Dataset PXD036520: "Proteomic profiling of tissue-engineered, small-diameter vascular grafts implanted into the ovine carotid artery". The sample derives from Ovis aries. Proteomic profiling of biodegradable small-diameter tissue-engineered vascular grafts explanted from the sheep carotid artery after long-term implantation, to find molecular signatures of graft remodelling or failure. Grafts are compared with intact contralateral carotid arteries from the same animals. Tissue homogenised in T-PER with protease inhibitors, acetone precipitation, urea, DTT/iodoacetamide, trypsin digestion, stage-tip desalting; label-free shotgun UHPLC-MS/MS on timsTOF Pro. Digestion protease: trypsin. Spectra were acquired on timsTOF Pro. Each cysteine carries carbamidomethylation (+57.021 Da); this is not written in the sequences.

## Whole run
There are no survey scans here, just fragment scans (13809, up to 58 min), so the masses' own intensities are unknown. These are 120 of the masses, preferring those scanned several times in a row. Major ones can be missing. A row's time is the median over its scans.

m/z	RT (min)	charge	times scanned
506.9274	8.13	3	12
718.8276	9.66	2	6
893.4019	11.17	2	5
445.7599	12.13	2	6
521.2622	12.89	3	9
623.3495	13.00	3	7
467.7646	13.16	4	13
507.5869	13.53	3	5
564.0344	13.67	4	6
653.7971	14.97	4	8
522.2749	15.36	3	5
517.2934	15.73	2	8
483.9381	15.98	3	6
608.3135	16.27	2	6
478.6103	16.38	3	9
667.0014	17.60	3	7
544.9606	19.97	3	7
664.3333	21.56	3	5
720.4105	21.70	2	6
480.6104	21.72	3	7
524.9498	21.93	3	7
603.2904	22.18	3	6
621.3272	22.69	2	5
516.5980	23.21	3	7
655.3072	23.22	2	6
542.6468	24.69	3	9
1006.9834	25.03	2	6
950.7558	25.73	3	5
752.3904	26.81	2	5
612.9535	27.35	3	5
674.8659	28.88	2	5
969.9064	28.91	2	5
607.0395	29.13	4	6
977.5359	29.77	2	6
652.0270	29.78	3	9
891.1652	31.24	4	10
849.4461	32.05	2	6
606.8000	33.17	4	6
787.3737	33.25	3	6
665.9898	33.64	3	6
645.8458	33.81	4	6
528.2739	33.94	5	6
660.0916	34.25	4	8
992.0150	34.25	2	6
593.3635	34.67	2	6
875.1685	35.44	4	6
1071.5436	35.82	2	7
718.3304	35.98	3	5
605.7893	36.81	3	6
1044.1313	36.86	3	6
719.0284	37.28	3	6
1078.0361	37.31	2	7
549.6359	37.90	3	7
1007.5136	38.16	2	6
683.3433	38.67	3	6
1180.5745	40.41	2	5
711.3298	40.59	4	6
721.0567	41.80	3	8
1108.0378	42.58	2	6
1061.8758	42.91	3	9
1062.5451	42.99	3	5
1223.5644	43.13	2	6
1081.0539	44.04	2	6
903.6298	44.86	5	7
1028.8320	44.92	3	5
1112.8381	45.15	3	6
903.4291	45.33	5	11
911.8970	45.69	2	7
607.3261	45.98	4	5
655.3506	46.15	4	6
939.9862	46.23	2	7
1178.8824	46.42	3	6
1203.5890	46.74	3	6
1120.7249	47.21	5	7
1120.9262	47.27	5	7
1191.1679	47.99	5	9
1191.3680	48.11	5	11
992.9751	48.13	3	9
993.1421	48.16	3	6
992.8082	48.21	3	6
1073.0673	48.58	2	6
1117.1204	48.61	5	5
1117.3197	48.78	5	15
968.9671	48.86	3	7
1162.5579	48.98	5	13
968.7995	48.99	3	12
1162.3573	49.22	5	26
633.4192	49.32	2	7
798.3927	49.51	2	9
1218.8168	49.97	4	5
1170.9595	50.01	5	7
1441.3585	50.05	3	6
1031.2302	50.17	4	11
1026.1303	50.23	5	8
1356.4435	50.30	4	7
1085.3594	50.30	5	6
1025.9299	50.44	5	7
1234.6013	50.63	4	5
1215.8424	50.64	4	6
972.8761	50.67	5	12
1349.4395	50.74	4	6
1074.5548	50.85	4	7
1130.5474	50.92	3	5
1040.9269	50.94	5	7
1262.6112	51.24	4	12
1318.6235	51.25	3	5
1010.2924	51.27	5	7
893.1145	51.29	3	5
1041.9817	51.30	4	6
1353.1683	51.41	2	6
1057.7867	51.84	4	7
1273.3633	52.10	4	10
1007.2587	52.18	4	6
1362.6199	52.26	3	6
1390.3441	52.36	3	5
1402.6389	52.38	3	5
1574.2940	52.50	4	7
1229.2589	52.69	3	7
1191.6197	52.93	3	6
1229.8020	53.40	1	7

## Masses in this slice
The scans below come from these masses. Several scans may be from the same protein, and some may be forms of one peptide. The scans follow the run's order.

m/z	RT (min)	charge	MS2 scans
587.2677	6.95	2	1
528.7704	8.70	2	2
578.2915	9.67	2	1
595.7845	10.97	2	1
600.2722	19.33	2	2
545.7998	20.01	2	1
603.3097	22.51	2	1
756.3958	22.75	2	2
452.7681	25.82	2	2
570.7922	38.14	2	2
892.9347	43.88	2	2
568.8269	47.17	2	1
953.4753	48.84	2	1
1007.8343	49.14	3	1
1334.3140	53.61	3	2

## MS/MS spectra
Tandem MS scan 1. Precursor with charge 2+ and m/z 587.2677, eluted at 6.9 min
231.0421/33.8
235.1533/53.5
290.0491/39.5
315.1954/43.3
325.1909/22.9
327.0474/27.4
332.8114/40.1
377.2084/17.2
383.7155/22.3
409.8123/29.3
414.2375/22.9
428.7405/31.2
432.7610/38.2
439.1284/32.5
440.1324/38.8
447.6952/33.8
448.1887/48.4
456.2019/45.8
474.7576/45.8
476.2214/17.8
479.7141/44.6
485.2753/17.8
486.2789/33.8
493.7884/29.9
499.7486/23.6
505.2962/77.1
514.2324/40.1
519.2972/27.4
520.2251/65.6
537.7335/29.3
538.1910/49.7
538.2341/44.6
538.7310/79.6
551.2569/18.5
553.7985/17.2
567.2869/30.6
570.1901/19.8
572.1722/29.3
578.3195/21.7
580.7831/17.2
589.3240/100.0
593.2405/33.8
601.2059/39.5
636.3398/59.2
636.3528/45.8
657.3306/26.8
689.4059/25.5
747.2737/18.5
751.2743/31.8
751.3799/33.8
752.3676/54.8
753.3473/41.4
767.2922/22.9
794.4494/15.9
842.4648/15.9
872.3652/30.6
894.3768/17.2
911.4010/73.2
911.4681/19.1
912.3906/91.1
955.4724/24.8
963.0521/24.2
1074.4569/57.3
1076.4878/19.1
Assignment: VYCDMKTEK
Estimated confidence: 0.99
Source protein: Fibrinogen beta chain (JEQ12_007054, A0A836CUX2)
Peak labels: y3+ at 377.2084 | internal YCD at 439.1284 | y7-NH3++ at 447.6952 | y7++ at 456.2019 | internal DMKT at 476.2214 | y4+ at 505.2962 | y8++ at 537.7335 | b4+ at 538.1910 | y5+ at 636.3398 | y6+ at 751.3799 | y7-NH3+ at 894.3768 | y7+ at 911.4010 | y8+ at 1074.4569

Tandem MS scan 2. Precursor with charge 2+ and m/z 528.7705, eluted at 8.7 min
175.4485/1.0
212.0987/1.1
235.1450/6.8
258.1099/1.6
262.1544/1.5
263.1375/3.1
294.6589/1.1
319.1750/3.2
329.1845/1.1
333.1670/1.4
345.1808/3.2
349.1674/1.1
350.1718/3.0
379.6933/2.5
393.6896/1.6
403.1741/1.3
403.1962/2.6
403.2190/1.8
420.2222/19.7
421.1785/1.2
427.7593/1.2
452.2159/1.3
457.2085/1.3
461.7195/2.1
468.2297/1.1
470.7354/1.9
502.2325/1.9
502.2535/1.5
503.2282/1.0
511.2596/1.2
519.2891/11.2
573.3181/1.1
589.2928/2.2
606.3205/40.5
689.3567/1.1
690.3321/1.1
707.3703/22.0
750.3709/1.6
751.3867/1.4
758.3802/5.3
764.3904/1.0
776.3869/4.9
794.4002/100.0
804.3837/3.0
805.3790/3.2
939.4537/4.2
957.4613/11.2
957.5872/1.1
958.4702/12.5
Assignment: VYSTSVTGSR
Estimated confidence: 0.99
Source protein: SH3 domain-binding glutamic acid-rich-like protein (JEQ12_010068, A0A6P3E9B1)
Peak labels: a2+ at 235.1450 | y2+ at 262.1544 | b2+ at 263.1375 | y6-H2O++ at 294.6589 | y3+ at 319.1750 | y7-H2O++ at 345.1808 | b3+ at 350.1718 | y4-NH3+ at 403.1962 | y4+ at 420.2222 | y5+ at 519.2891 | y6-NH3+ at 589.2928 | y6+ at 606.3205 | y7-H2O+ at 689.3567 | y7-NH3+ at 690.3321 | y7+ at 707.3703 | y8-H2O+ at 776.3869 | y8+ at 794.4002 | y9-H2O+ at 939.4537 | y9+ at 957.4613 | y9+ M+1 at 958.4702

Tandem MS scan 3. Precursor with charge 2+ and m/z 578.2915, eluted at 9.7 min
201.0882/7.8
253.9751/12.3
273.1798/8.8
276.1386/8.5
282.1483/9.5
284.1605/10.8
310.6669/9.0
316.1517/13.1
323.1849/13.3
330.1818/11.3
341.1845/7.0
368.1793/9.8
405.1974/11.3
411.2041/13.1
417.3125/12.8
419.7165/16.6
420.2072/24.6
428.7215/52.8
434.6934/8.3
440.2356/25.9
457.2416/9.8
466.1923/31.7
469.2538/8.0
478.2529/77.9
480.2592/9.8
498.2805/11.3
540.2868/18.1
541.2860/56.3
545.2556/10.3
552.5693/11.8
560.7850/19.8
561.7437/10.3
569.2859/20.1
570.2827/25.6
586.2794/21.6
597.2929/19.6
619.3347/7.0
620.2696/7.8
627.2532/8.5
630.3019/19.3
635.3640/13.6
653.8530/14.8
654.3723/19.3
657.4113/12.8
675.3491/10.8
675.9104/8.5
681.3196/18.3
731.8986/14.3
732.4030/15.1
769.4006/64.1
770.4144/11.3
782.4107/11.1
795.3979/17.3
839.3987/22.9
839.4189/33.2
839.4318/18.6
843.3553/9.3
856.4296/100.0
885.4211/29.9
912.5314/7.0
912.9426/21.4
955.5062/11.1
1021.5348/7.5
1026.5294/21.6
Assignment: EAVSDLTQHR
Estimated confidence: 0.99
Source protein: Inter-alpha-trypsin inhibitor heavy chain H1 (JEQ12_008389, A0A835ZZU0)
Peak labels: b2+ at 201.0882 | b3-H2O+ at 282.1483 | internal SDL at 316.1517 | y7-H2O++ at 419.7165 | y7-NH3++ at 420.2072 | y7++ at 428.7215 | y3+ at 440.2356 | y8-H2O++ at 469.2538 | y8++ at 478.2529 | internal LTQH at 480.2592 | y4+ at 541.2860 | precursor-H2O++ at 569.2859 | b6-H2O+ at 597.2929 | y5+ at 654.3723 | y6+ at 769.4006 | y7-NH3+ at 839.3987 | y7+ at 856.4296 | y8+ at 955.5062 | y9+ at 1026.5294

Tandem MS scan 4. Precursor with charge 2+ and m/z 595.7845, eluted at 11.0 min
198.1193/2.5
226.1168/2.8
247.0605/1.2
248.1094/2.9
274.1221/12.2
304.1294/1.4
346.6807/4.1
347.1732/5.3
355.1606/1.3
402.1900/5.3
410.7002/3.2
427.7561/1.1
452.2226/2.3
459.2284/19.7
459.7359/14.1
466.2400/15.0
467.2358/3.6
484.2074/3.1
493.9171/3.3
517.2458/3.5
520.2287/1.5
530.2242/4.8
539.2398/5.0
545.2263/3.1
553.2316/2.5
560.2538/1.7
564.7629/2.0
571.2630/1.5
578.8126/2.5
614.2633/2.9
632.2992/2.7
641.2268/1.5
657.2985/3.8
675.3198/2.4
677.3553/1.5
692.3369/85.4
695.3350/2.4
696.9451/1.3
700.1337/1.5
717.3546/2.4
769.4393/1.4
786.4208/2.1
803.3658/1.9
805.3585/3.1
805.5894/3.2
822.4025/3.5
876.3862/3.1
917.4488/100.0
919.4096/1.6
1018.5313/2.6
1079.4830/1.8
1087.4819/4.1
Assignment: ICPQPEQYR
Estimated confidence: 0.99
Source protein: Alpha-2-macroglobulin (JEQ12_014972, A0A836D4P6)
Peak labels: internal PQ at 226.1168 | b2+ at 274.1221 | internal QPE at 355.1606 | y6-NH3++ at 402.1900 | y6++ at 410.7002 | y7++ at 459.2284 | y3+ at 466.2400 | y8++ at 539.2398 | y5+ at 692.3369 | y6-NH3+ at 803.3658 | y7+ at 917.4488

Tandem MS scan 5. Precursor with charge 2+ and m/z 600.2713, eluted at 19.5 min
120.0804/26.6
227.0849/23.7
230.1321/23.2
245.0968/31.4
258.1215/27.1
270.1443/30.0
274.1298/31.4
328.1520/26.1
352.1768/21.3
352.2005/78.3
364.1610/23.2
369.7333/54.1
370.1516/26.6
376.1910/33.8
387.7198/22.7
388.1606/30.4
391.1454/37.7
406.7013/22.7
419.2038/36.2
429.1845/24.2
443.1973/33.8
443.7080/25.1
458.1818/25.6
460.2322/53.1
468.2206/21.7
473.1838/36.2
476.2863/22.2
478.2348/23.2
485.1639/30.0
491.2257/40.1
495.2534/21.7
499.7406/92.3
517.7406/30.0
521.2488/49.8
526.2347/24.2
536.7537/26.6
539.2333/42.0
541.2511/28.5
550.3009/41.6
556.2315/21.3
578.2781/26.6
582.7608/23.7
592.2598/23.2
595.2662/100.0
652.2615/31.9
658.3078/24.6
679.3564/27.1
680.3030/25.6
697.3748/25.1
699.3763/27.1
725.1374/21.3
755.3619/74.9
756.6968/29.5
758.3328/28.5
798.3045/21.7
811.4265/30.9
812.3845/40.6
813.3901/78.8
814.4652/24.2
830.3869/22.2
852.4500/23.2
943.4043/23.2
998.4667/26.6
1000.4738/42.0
Assignment: NSWGPHWGMK
Estimated confidence: 0.90
Source protein: Pro-cathepsin H (JEQ12_007777, A0A836CT60)
Peak labels: b3-H2O+ at 370.1516 | b3+ at 388.1606 | y7++ at 406.7013 | y8-NH3++ at 491.2257 | y8++ at 499.7406 | y4+ at 521.2488 | y5+ at 658.3078 | y6+ at 755.3619 | y7+ at 812.3845 | y8+ at 998.4667

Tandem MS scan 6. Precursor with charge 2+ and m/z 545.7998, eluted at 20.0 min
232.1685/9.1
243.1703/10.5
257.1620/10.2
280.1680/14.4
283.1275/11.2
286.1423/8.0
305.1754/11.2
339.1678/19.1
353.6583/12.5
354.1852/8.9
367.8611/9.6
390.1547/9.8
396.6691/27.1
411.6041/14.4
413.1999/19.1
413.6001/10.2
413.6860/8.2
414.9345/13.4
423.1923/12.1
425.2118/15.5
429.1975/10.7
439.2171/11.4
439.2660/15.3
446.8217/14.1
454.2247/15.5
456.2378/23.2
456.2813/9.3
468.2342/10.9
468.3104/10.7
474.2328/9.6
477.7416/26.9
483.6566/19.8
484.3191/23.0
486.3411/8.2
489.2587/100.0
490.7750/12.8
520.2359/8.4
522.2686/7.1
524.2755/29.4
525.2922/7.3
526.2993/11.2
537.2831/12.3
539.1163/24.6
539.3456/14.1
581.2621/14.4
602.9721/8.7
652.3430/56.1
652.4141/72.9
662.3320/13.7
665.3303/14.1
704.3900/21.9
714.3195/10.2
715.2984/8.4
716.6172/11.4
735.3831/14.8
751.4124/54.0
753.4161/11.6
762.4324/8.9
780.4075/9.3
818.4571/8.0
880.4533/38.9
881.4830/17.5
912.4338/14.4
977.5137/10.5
Assignment: IPEVQVYSR
Estimated confidence: 0.99
Source protein: Beta-2-microglobulin (B2M, Q6QAT4)
Peak labels: y3+ at 425.2118 | y8++ at 489.2587 | y4+ at 524.2755 | precursor-NH3++ at 537.2831 | y5+ at 652.3430 | y6+ at 751.4124 | y7+ at 880.4533 | y8+ at 977.5137

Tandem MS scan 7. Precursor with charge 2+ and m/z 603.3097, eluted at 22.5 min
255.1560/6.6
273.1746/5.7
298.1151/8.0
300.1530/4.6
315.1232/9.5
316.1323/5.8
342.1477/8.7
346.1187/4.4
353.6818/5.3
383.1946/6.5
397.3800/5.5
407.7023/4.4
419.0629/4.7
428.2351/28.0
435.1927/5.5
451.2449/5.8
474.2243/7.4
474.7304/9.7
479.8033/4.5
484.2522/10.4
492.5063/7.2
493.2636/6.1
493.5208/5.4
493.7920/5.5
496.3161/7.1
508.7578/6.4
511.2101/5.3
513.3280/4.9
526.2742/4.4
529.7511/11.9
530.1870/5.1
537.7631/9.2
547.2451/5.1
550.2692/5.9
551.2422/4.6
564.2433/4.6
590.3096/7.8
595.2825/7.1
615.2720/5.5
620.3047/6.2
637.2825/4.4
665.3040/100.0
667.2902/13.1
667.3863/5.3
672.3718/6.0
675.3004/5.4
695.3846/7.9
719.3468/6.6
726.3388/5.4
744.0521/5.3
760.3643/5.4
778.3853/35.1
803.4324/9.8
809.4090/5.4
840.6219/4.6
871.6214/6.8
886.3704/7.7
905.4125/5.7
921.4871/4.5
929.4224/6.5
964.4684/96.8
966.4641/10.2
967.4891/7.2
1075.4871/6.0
Assignment: no reliable match

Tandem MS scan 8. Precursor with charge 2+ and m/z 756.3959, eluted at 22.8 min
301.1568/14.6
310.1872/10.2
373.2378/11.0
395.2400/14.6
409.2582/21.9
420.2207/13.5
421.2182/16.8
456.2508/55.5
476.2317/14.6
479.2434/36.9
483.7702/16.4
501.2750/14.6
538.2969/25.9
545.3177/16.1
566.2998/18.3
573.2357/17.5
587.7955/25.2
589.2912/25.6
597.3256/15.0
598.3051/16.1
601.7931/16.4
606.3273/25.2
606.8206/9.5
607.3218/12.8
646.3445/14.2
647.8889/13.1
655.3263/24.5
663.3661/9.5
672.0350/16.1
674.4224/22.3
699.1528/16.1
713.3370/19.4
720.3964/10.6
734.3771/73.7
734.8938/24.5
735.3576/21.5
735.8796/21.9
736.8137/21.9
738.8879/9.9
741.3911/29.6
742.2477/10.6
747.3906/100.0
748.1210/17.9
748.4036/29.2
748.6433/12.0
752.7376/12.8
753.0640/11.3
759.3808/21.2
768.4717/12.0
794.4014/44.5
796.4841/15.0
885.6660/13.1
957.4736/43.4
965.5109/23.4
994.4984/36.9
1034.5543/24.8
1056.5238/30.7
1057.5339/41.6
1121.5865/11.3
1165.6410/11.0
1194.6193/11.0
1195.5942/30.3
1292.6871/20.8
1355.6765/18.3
Against scan 2, the neutral mass is about 455.25 Da heavier. Shared peaks include scan 2's y4+, y6+, y8+ and y9+.
Assignment: [Acetyl]-SGLRVYSTSVTGSR
Estimated confidence: 0.99
Source protein: SH3 domain-binding glutamic acid-rich-like protein (JEQ12_010068, A0A6P3E9B1)
Peak labels: y3-H2O+ at 301.1568 | y4+ at 420.2207 | b4+ at 456.2508 | y9++ at 479.2434 | y5-H2O+ at 501.2750 | b5-NH3+ at 538.2969 | y6-NH3+ at 589.2912 | y11-NH3++ at 598.3051 | y6+ at 606.3273 | y11++ at 606.8206 | y11++ M+1 at 607.3218 | y12++ at 663.3661 | precursor-H2O++ at 747.3906 | y8+ at 794.4014 | y9+ at 957.4736 | y10+ at 1056.5238 | y11-H2O+ at 1194.6193 | y11-NH3+ at 1195.5942

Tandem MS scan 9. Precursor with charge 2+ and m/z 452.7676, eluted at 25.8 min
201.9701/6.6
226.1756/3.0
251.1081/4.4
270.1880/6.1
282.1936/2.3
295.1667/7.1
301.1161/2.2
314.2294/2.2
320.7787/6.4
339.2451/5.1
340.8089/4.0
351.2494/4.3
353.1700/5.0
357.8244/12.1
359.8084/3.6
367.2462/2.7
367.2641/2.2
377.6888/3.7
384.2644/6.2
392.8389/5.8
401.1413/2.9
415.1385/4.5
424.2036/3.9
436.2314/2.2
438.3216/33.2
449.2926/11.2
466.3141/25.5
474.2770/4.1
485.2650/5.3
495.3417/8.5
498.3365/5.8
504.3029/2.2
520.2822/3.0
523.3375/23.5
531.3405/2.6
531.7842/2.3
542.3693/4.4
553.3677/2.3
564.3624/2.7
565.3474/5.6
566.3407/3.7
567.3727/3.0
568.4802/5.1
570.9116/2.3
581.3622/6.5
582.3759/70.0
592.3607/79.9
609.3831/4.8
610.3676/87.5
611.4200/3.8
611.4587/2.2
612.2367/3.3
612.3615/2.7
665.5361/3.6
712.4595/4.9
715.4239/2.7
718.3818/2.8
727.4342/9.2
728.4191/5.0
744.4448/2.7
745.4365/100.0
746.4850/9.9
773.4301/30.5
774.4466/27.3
Assignment: RLPVGSYI
Estimated confidence: 0.99
Source protein: Osteoglycin (OGN, A0AC11AVA5)
Peak labels: y2+ at 295.1667 | b3+ at 367.2462 | a4+ at 438.3216 | b4-NH3+ at 449.2926 | b4+ at 466.3141 | a5+ at 495.3417 | y5-H2O+ at 520.2822 | b5+ at 523.3375 | a6+ at 582.3759 | b6-H2O+ at 592.3607 | b6+ at 610.3676 | a7+ at 745.4365 | b7+ at 773.4301

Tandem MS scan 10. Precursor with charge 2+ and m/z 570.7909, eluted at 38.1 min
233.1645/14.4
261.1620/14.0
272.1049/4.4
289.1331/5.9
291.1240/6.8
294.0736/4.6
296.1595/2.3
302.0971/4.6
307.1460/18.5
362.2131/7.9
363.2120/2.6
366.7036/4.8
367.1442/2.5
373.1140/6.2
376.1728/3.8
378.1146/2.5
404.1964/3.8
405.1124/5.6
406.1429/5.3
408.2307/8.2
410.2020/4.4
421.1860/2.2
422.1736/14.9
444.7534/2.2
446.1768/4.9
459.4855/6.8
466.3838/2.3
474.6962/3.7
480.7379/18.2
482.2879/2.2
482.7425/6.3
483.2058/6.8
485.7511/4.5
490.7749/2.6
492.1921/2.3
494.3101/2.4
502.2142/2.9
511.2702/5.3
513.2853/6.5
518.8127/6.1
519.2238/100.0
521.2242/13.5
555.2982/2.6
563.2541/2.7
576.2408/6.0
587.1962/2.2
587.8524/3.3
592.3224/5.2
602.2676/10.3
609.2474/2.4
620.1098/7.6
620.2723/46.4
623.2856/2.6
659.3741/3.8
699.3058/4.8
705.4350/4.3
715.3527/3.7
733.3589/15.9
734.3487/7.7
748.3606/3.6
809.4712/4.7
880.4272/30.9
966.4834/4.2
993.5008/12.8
Assignment: FLFLTPDCK
Estimated confidence: 0.99
Source protein: Thiol proteinase inhibitor (JEQ12_001510, A0A6P3E6V8)
Peak labels: a2+ at 233.1645 | b2+ at 261.1620 | y2-H2O+ at 289.1331 | y2+ at 307.1460 | b3+ at 408.2307 | y3+ at 422.1736 | y4+ at 519.2238 | y5-H2O+ at 602.2676 | y5+ at 620.2723 | y6-H2O+ at 715.3527 | y6+ at 733.3589 | y7+ at 880.4272 | y8+ at 993.5008

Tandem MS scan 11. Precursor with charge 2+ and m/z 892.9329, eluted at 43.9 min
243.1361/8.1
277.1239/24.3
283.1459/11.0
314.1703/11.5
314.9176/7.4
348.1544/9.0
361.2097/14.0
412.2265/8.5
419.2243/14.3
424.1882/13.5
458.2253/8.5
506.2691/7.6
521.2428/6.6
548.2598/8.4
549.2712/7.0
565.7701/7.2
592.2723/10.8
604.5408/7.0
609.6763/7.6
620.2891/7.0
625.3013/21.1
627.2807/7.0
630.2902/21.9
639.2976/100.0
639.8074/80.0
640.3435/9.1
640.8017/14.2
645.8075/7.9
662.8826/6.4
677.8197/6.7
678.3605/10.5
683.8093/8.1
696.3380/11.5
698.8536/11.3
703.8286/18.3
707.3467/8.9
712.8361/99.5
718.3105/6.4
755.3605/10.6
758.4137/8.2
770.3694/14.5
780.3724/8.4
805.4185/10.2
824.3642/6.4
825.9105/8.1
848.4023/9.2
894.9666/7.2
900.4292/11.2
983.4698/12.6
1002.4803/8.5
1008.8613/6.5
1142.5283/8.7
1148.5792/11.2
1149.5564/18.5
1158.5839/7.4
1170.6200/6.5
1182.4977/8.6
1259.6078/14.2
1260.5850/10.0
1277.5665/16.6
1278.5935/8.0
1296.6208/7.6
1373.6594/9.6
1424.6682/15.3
Assignment: ELAEEKETAFEFLASA
Estimated confidence: 0.90
Source protein: Malate dehydrogenase 1 (MDH1, A0AC11E647)
Peak labels: b2+ at 243.1361 | b3+ at 314.1703 | internal AFE at 348.1544 | y4+ at 361.2097 | internal FEF at 424.1882 | internal AEEK at 458.2253 | b10-H2O++ at 565.7701 | b11-H2O++ at 630.2902 | b11++ at 639.2976 | b12-H2O++ at 703.8286 | b12++ at 712.8361 | b15++ at 848.4023 | b9-H2O+ at 983.4698 | b11-NH3+ at 1260.5850 | b11+ at 1277.5665 | b12+ at 1424.6682

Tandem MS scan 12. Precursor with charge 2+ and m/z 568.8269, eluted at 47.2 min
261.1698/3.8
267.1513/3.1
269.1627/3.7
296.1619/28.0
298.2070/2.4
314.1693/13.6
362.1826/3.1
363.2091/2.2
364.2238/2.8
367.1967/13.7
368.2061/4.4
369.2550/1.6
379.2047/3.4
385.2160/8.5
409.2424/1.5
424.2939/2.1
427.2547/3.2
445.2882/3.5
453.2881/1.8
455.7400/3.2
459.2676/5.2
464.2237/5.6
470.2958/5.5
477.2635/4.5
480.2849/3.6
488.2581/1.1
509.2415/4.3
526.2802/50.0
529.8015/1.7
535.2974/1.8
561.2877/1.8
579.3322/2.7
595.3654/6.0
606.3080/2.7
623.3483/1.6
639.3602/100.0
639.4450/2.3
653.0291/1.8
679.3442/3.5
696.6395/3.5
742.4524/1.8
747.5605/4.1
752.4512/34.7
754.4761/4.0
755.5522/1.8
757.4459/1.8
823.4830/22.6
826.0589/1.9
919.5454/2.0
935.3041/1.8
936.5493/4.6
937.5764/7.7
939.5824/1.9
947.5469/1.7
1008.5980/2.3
Assignment: EALAIIFFGR
Estimated confidence: 0.99
Source protein: a variant or close relative of Amine oxidase (JEQ12_002717, A0A836A0U1)
Peak labels: b3-H2O+ at 296.1619 | b3+ at 314.1693 | y3-NH3+ at 362.1826 | b4-H2O+ at 367.1967 | y6-NH3++ at 368.2061 | y3+ at 379.2047 | b5-H2O+ at 480.2849 | y4-NH3+ at 509.2415 | y4+ at 526.2802 | y5+ at 639.3602 | y6+ at 752.4512 | y7+ at 823.4830 | y8-NH3+ at 919.5454 | y8+ at 936.5493

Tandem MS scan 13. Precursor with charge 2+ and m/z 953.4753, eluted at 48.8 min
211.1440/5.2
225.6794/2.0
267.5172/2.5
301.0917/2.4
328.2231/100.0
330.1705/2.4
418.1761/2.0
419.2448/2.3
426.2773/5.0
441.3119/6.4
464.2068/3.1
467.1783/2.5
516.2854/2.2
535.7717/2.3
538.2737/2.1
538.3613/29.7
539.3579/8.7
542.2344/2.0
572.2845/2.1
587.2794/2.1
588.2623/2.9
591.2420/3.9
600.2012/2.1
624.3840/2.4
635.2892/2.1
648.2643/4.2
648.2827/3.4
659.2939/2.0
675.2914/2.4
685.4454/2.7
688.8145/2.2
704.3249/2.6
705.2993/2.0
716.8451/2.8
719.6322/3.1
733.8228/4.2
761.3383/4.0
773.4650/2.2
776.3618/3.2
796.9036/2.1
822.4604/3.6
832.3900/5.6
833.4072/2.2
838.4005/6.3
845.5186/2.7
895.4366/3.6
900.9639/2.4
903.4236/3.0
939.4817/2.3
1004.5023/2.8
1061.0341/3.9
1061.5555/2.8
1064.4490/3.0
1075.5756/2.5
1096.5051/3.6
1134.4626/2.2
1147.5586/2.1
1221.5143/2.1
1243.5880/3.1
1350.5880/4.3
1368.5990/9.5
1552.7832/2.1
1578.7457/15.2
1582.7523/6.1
Assignment: GKNMCGLAACASFPIPLV
Estimated confidence: 0.99
Source protein: Pro-cathepsin H (JEQ12_007777, A0A836CT60)
Peak labels: internal PI at 211.1440 | y3+ at 328.2231 | y4+ at 441.3119 | y5+ at 538.3613 | b5+ at 591.2420 | b6+ at 648.2643 | y6+ at 685.4454 | b7+ at 761.3383 | b8+ at 832.3900 | b16++ at 838.4005 | b9+ at 903.4236 | b11+ at 1134.4626 | b12+ at 1221.5143 | b13-H2O+ at 1350.5880 | b13+ at 1368.5990 | b15+ at 1578.7457

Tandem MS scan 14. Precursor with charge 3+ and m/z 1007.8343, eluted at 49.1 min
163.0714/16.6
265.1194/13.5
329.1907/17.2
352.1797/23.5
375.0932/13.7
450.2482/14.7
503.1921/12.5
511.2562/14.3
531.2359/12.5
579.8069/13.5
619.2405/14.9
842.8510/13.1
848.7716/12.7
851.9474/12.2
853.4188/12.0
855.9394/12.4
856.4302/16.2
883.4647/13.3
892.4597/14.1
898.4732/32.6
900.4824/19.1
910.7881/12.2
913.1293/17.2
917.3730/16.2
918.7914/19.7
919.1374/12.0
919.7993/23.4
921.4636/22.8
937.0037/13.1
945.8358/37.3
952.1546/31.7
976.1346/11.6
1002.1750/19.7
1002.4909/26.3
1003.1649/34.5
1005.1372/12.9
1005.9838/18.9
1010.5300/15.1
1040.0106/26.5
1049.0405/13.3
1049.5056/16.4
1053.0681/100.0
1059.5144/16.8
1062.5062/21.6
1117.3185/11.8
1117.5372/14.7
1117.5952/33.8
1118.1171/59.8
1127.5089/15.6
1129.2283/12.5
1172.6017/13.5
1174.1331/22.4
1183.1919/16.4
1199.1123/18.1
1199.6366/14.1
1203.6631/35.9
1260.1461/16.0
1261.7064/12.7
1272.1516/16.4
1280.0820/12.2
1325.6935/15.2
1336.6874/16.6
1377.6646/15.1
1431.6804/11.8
Assignment: GMADQDGLEPIIDKPLDDSLPLEMVGPR
Estimated confidence: 0.90
Source protein: Inter-alpha-trypsin inhibitor heavy chain H1 (JEQ12_008389, A0A835ZZU0)
Peak labels: y3+ at 329.1907 | b5+ at 503.1921 | y8+ at 898.4732 | b9+ at 917.3730 | y25+++ at 921.4636 | precursor-NH3+++ at 1002.1750 | b19++ at 1005.9838 | y19++ at 1053.0681 | b20++ at 1062.5062 | y20++ at 1117.5952 | b11+ at 1127.5089 | y21++ at 1174.1331 | y23++ at 1260.1461

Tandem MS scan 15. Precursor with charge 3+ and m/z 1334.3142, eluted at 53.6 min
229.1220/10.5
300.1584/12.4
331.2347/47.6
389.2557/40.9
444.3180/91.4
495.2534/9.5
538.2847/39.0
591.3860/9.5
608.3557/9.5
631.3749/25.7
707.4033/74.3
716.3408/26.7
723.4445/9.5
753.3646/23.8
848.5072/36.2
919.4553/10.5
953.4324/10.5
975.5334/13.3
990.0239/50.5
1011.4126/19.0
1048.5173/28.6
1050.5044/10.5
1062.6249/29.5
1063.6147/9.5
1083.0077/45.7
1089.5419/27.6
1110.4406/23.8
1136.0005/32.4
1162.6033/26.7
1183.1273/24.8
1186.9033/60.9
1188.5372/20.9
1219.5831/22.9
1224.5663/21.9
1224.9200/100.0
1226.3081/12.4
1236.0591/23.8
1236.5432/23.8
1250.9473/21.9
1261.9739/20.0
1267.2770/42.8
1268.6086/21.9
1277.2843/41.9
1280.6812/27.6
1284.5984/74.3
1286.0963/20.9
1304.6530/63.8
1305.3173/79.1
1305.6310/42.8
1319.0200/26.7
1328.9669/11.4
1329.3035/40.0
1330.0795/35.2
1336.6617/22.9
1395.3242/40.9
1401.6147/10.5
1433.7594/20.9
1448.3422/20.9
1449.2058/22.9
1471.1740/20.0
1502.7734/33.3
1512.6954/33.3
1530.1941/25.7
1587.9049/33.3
Assignment: ATPPQIVNGDQYCGDYELFVEAVEQNTLQEFLKLA picked at isotope +1
Estimated confidence: 0.45
Alternative assignments: ATPPQIVN[Deamidated]GDQYCGDYELFVEAVEQNTLQEFLKLA (prob. 0.35)
Either deamidation, or the instrument picked a heavier isotope.
Source protein: SH3 domain-binding glutamic acid-rich-like protein (JEQ12_010068, A0A6P3E9B1)
Peak labels, assuming the first: y3+ at 331.2347 | internal FLK at 389.2557 | y4+ at 444.3180 | b5+ at 495.2534 | y5+ at 591.3860 | b7+ at 707.4033 | y17++ at 990.0239 | y9+ at 1062.6249 | b12+ at 1284.5984 | y12+ at 1433.7594

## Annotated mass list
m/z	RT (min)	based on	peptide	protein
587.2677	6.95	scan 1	VYCDMKTEK	Fibrinogen beta chain (A0A836CUX2)
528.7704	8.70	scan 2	VYSTSVTGSR	SH3 domain-binding glutamic acid-rich-like protein (A0A6P3E9B1)
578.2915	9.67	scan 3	EAVSDLTQHR	Inter-alpha-trypsin inhibitor heavy chain H1 (A0A835ZZU0)
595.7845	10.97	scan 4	ICPQPEQYR	Alpha-2-macroglobulin (A0A836D4P6)
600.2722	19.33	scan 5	NSWGPHWGMK	Pro-cathepsin H (A0A836CT60)
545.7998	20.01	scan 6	IPEVQVYSR	B2M
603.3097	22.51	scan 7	no label	-
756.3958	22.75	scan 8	[Acetyl]-SGLRVYSTSVTGSR	SH3 domain-binding glutamic acid-rich-like protein (A0A6P3E9B1)
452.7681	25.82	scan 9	RLPVGSYI	OGN
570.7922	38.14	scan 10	FLFLTPDCK	Thiol proteinase inhibitor (A0A6P3E6V8)
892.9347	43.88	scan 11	ELAEEKETAFEFLASA	MDH1
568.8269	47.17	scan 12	EALAIIFFGR	a variant or close relative of Amine oxidase (A0A836A0U1)
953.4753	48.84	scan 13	GKNMCGLAACASFPIPLV	Pro-cathepsin H (A0A836CT60)
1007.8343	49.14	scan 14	GMADQDGLEPIIDKPLDDSLPLEMVGPR	Inter-alpha-trypsin inhibitor heavy chain H1 (A0A835ZZU0)
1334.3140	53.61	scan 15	ATPPQIVNGDQYCGDYELFVEAVEQNTLQEFLKLA picked at isotope +1 (uncertain)	SH3 domain-binding glutamic acid-rich-like protein (A0A6P3E9B1)

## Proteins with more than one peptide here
- Scans 2, 8 and 15: 3 peptides of SH3 domain-binding glutamic acid-rich-like protein (JEQ12_010068, A0A6P3E9B1). These scans cover residues 2-15 and 59-93 of its 93 residues.
- Scans 3 and 14: 2 peptides of Inter-alpha-trypsin inhibitor heavy chain H1 (JEQ12_008389, A0A835ZZU0). These scans cover residues 485-494 and 608-635 of its 906 residues.
- Scans 5 and 13: 2 peptides of Pro-cathepsin H (JEQ12_007777, A0A836CT60). These scans cover residues 270-279 and 287-304 of its 304 residues.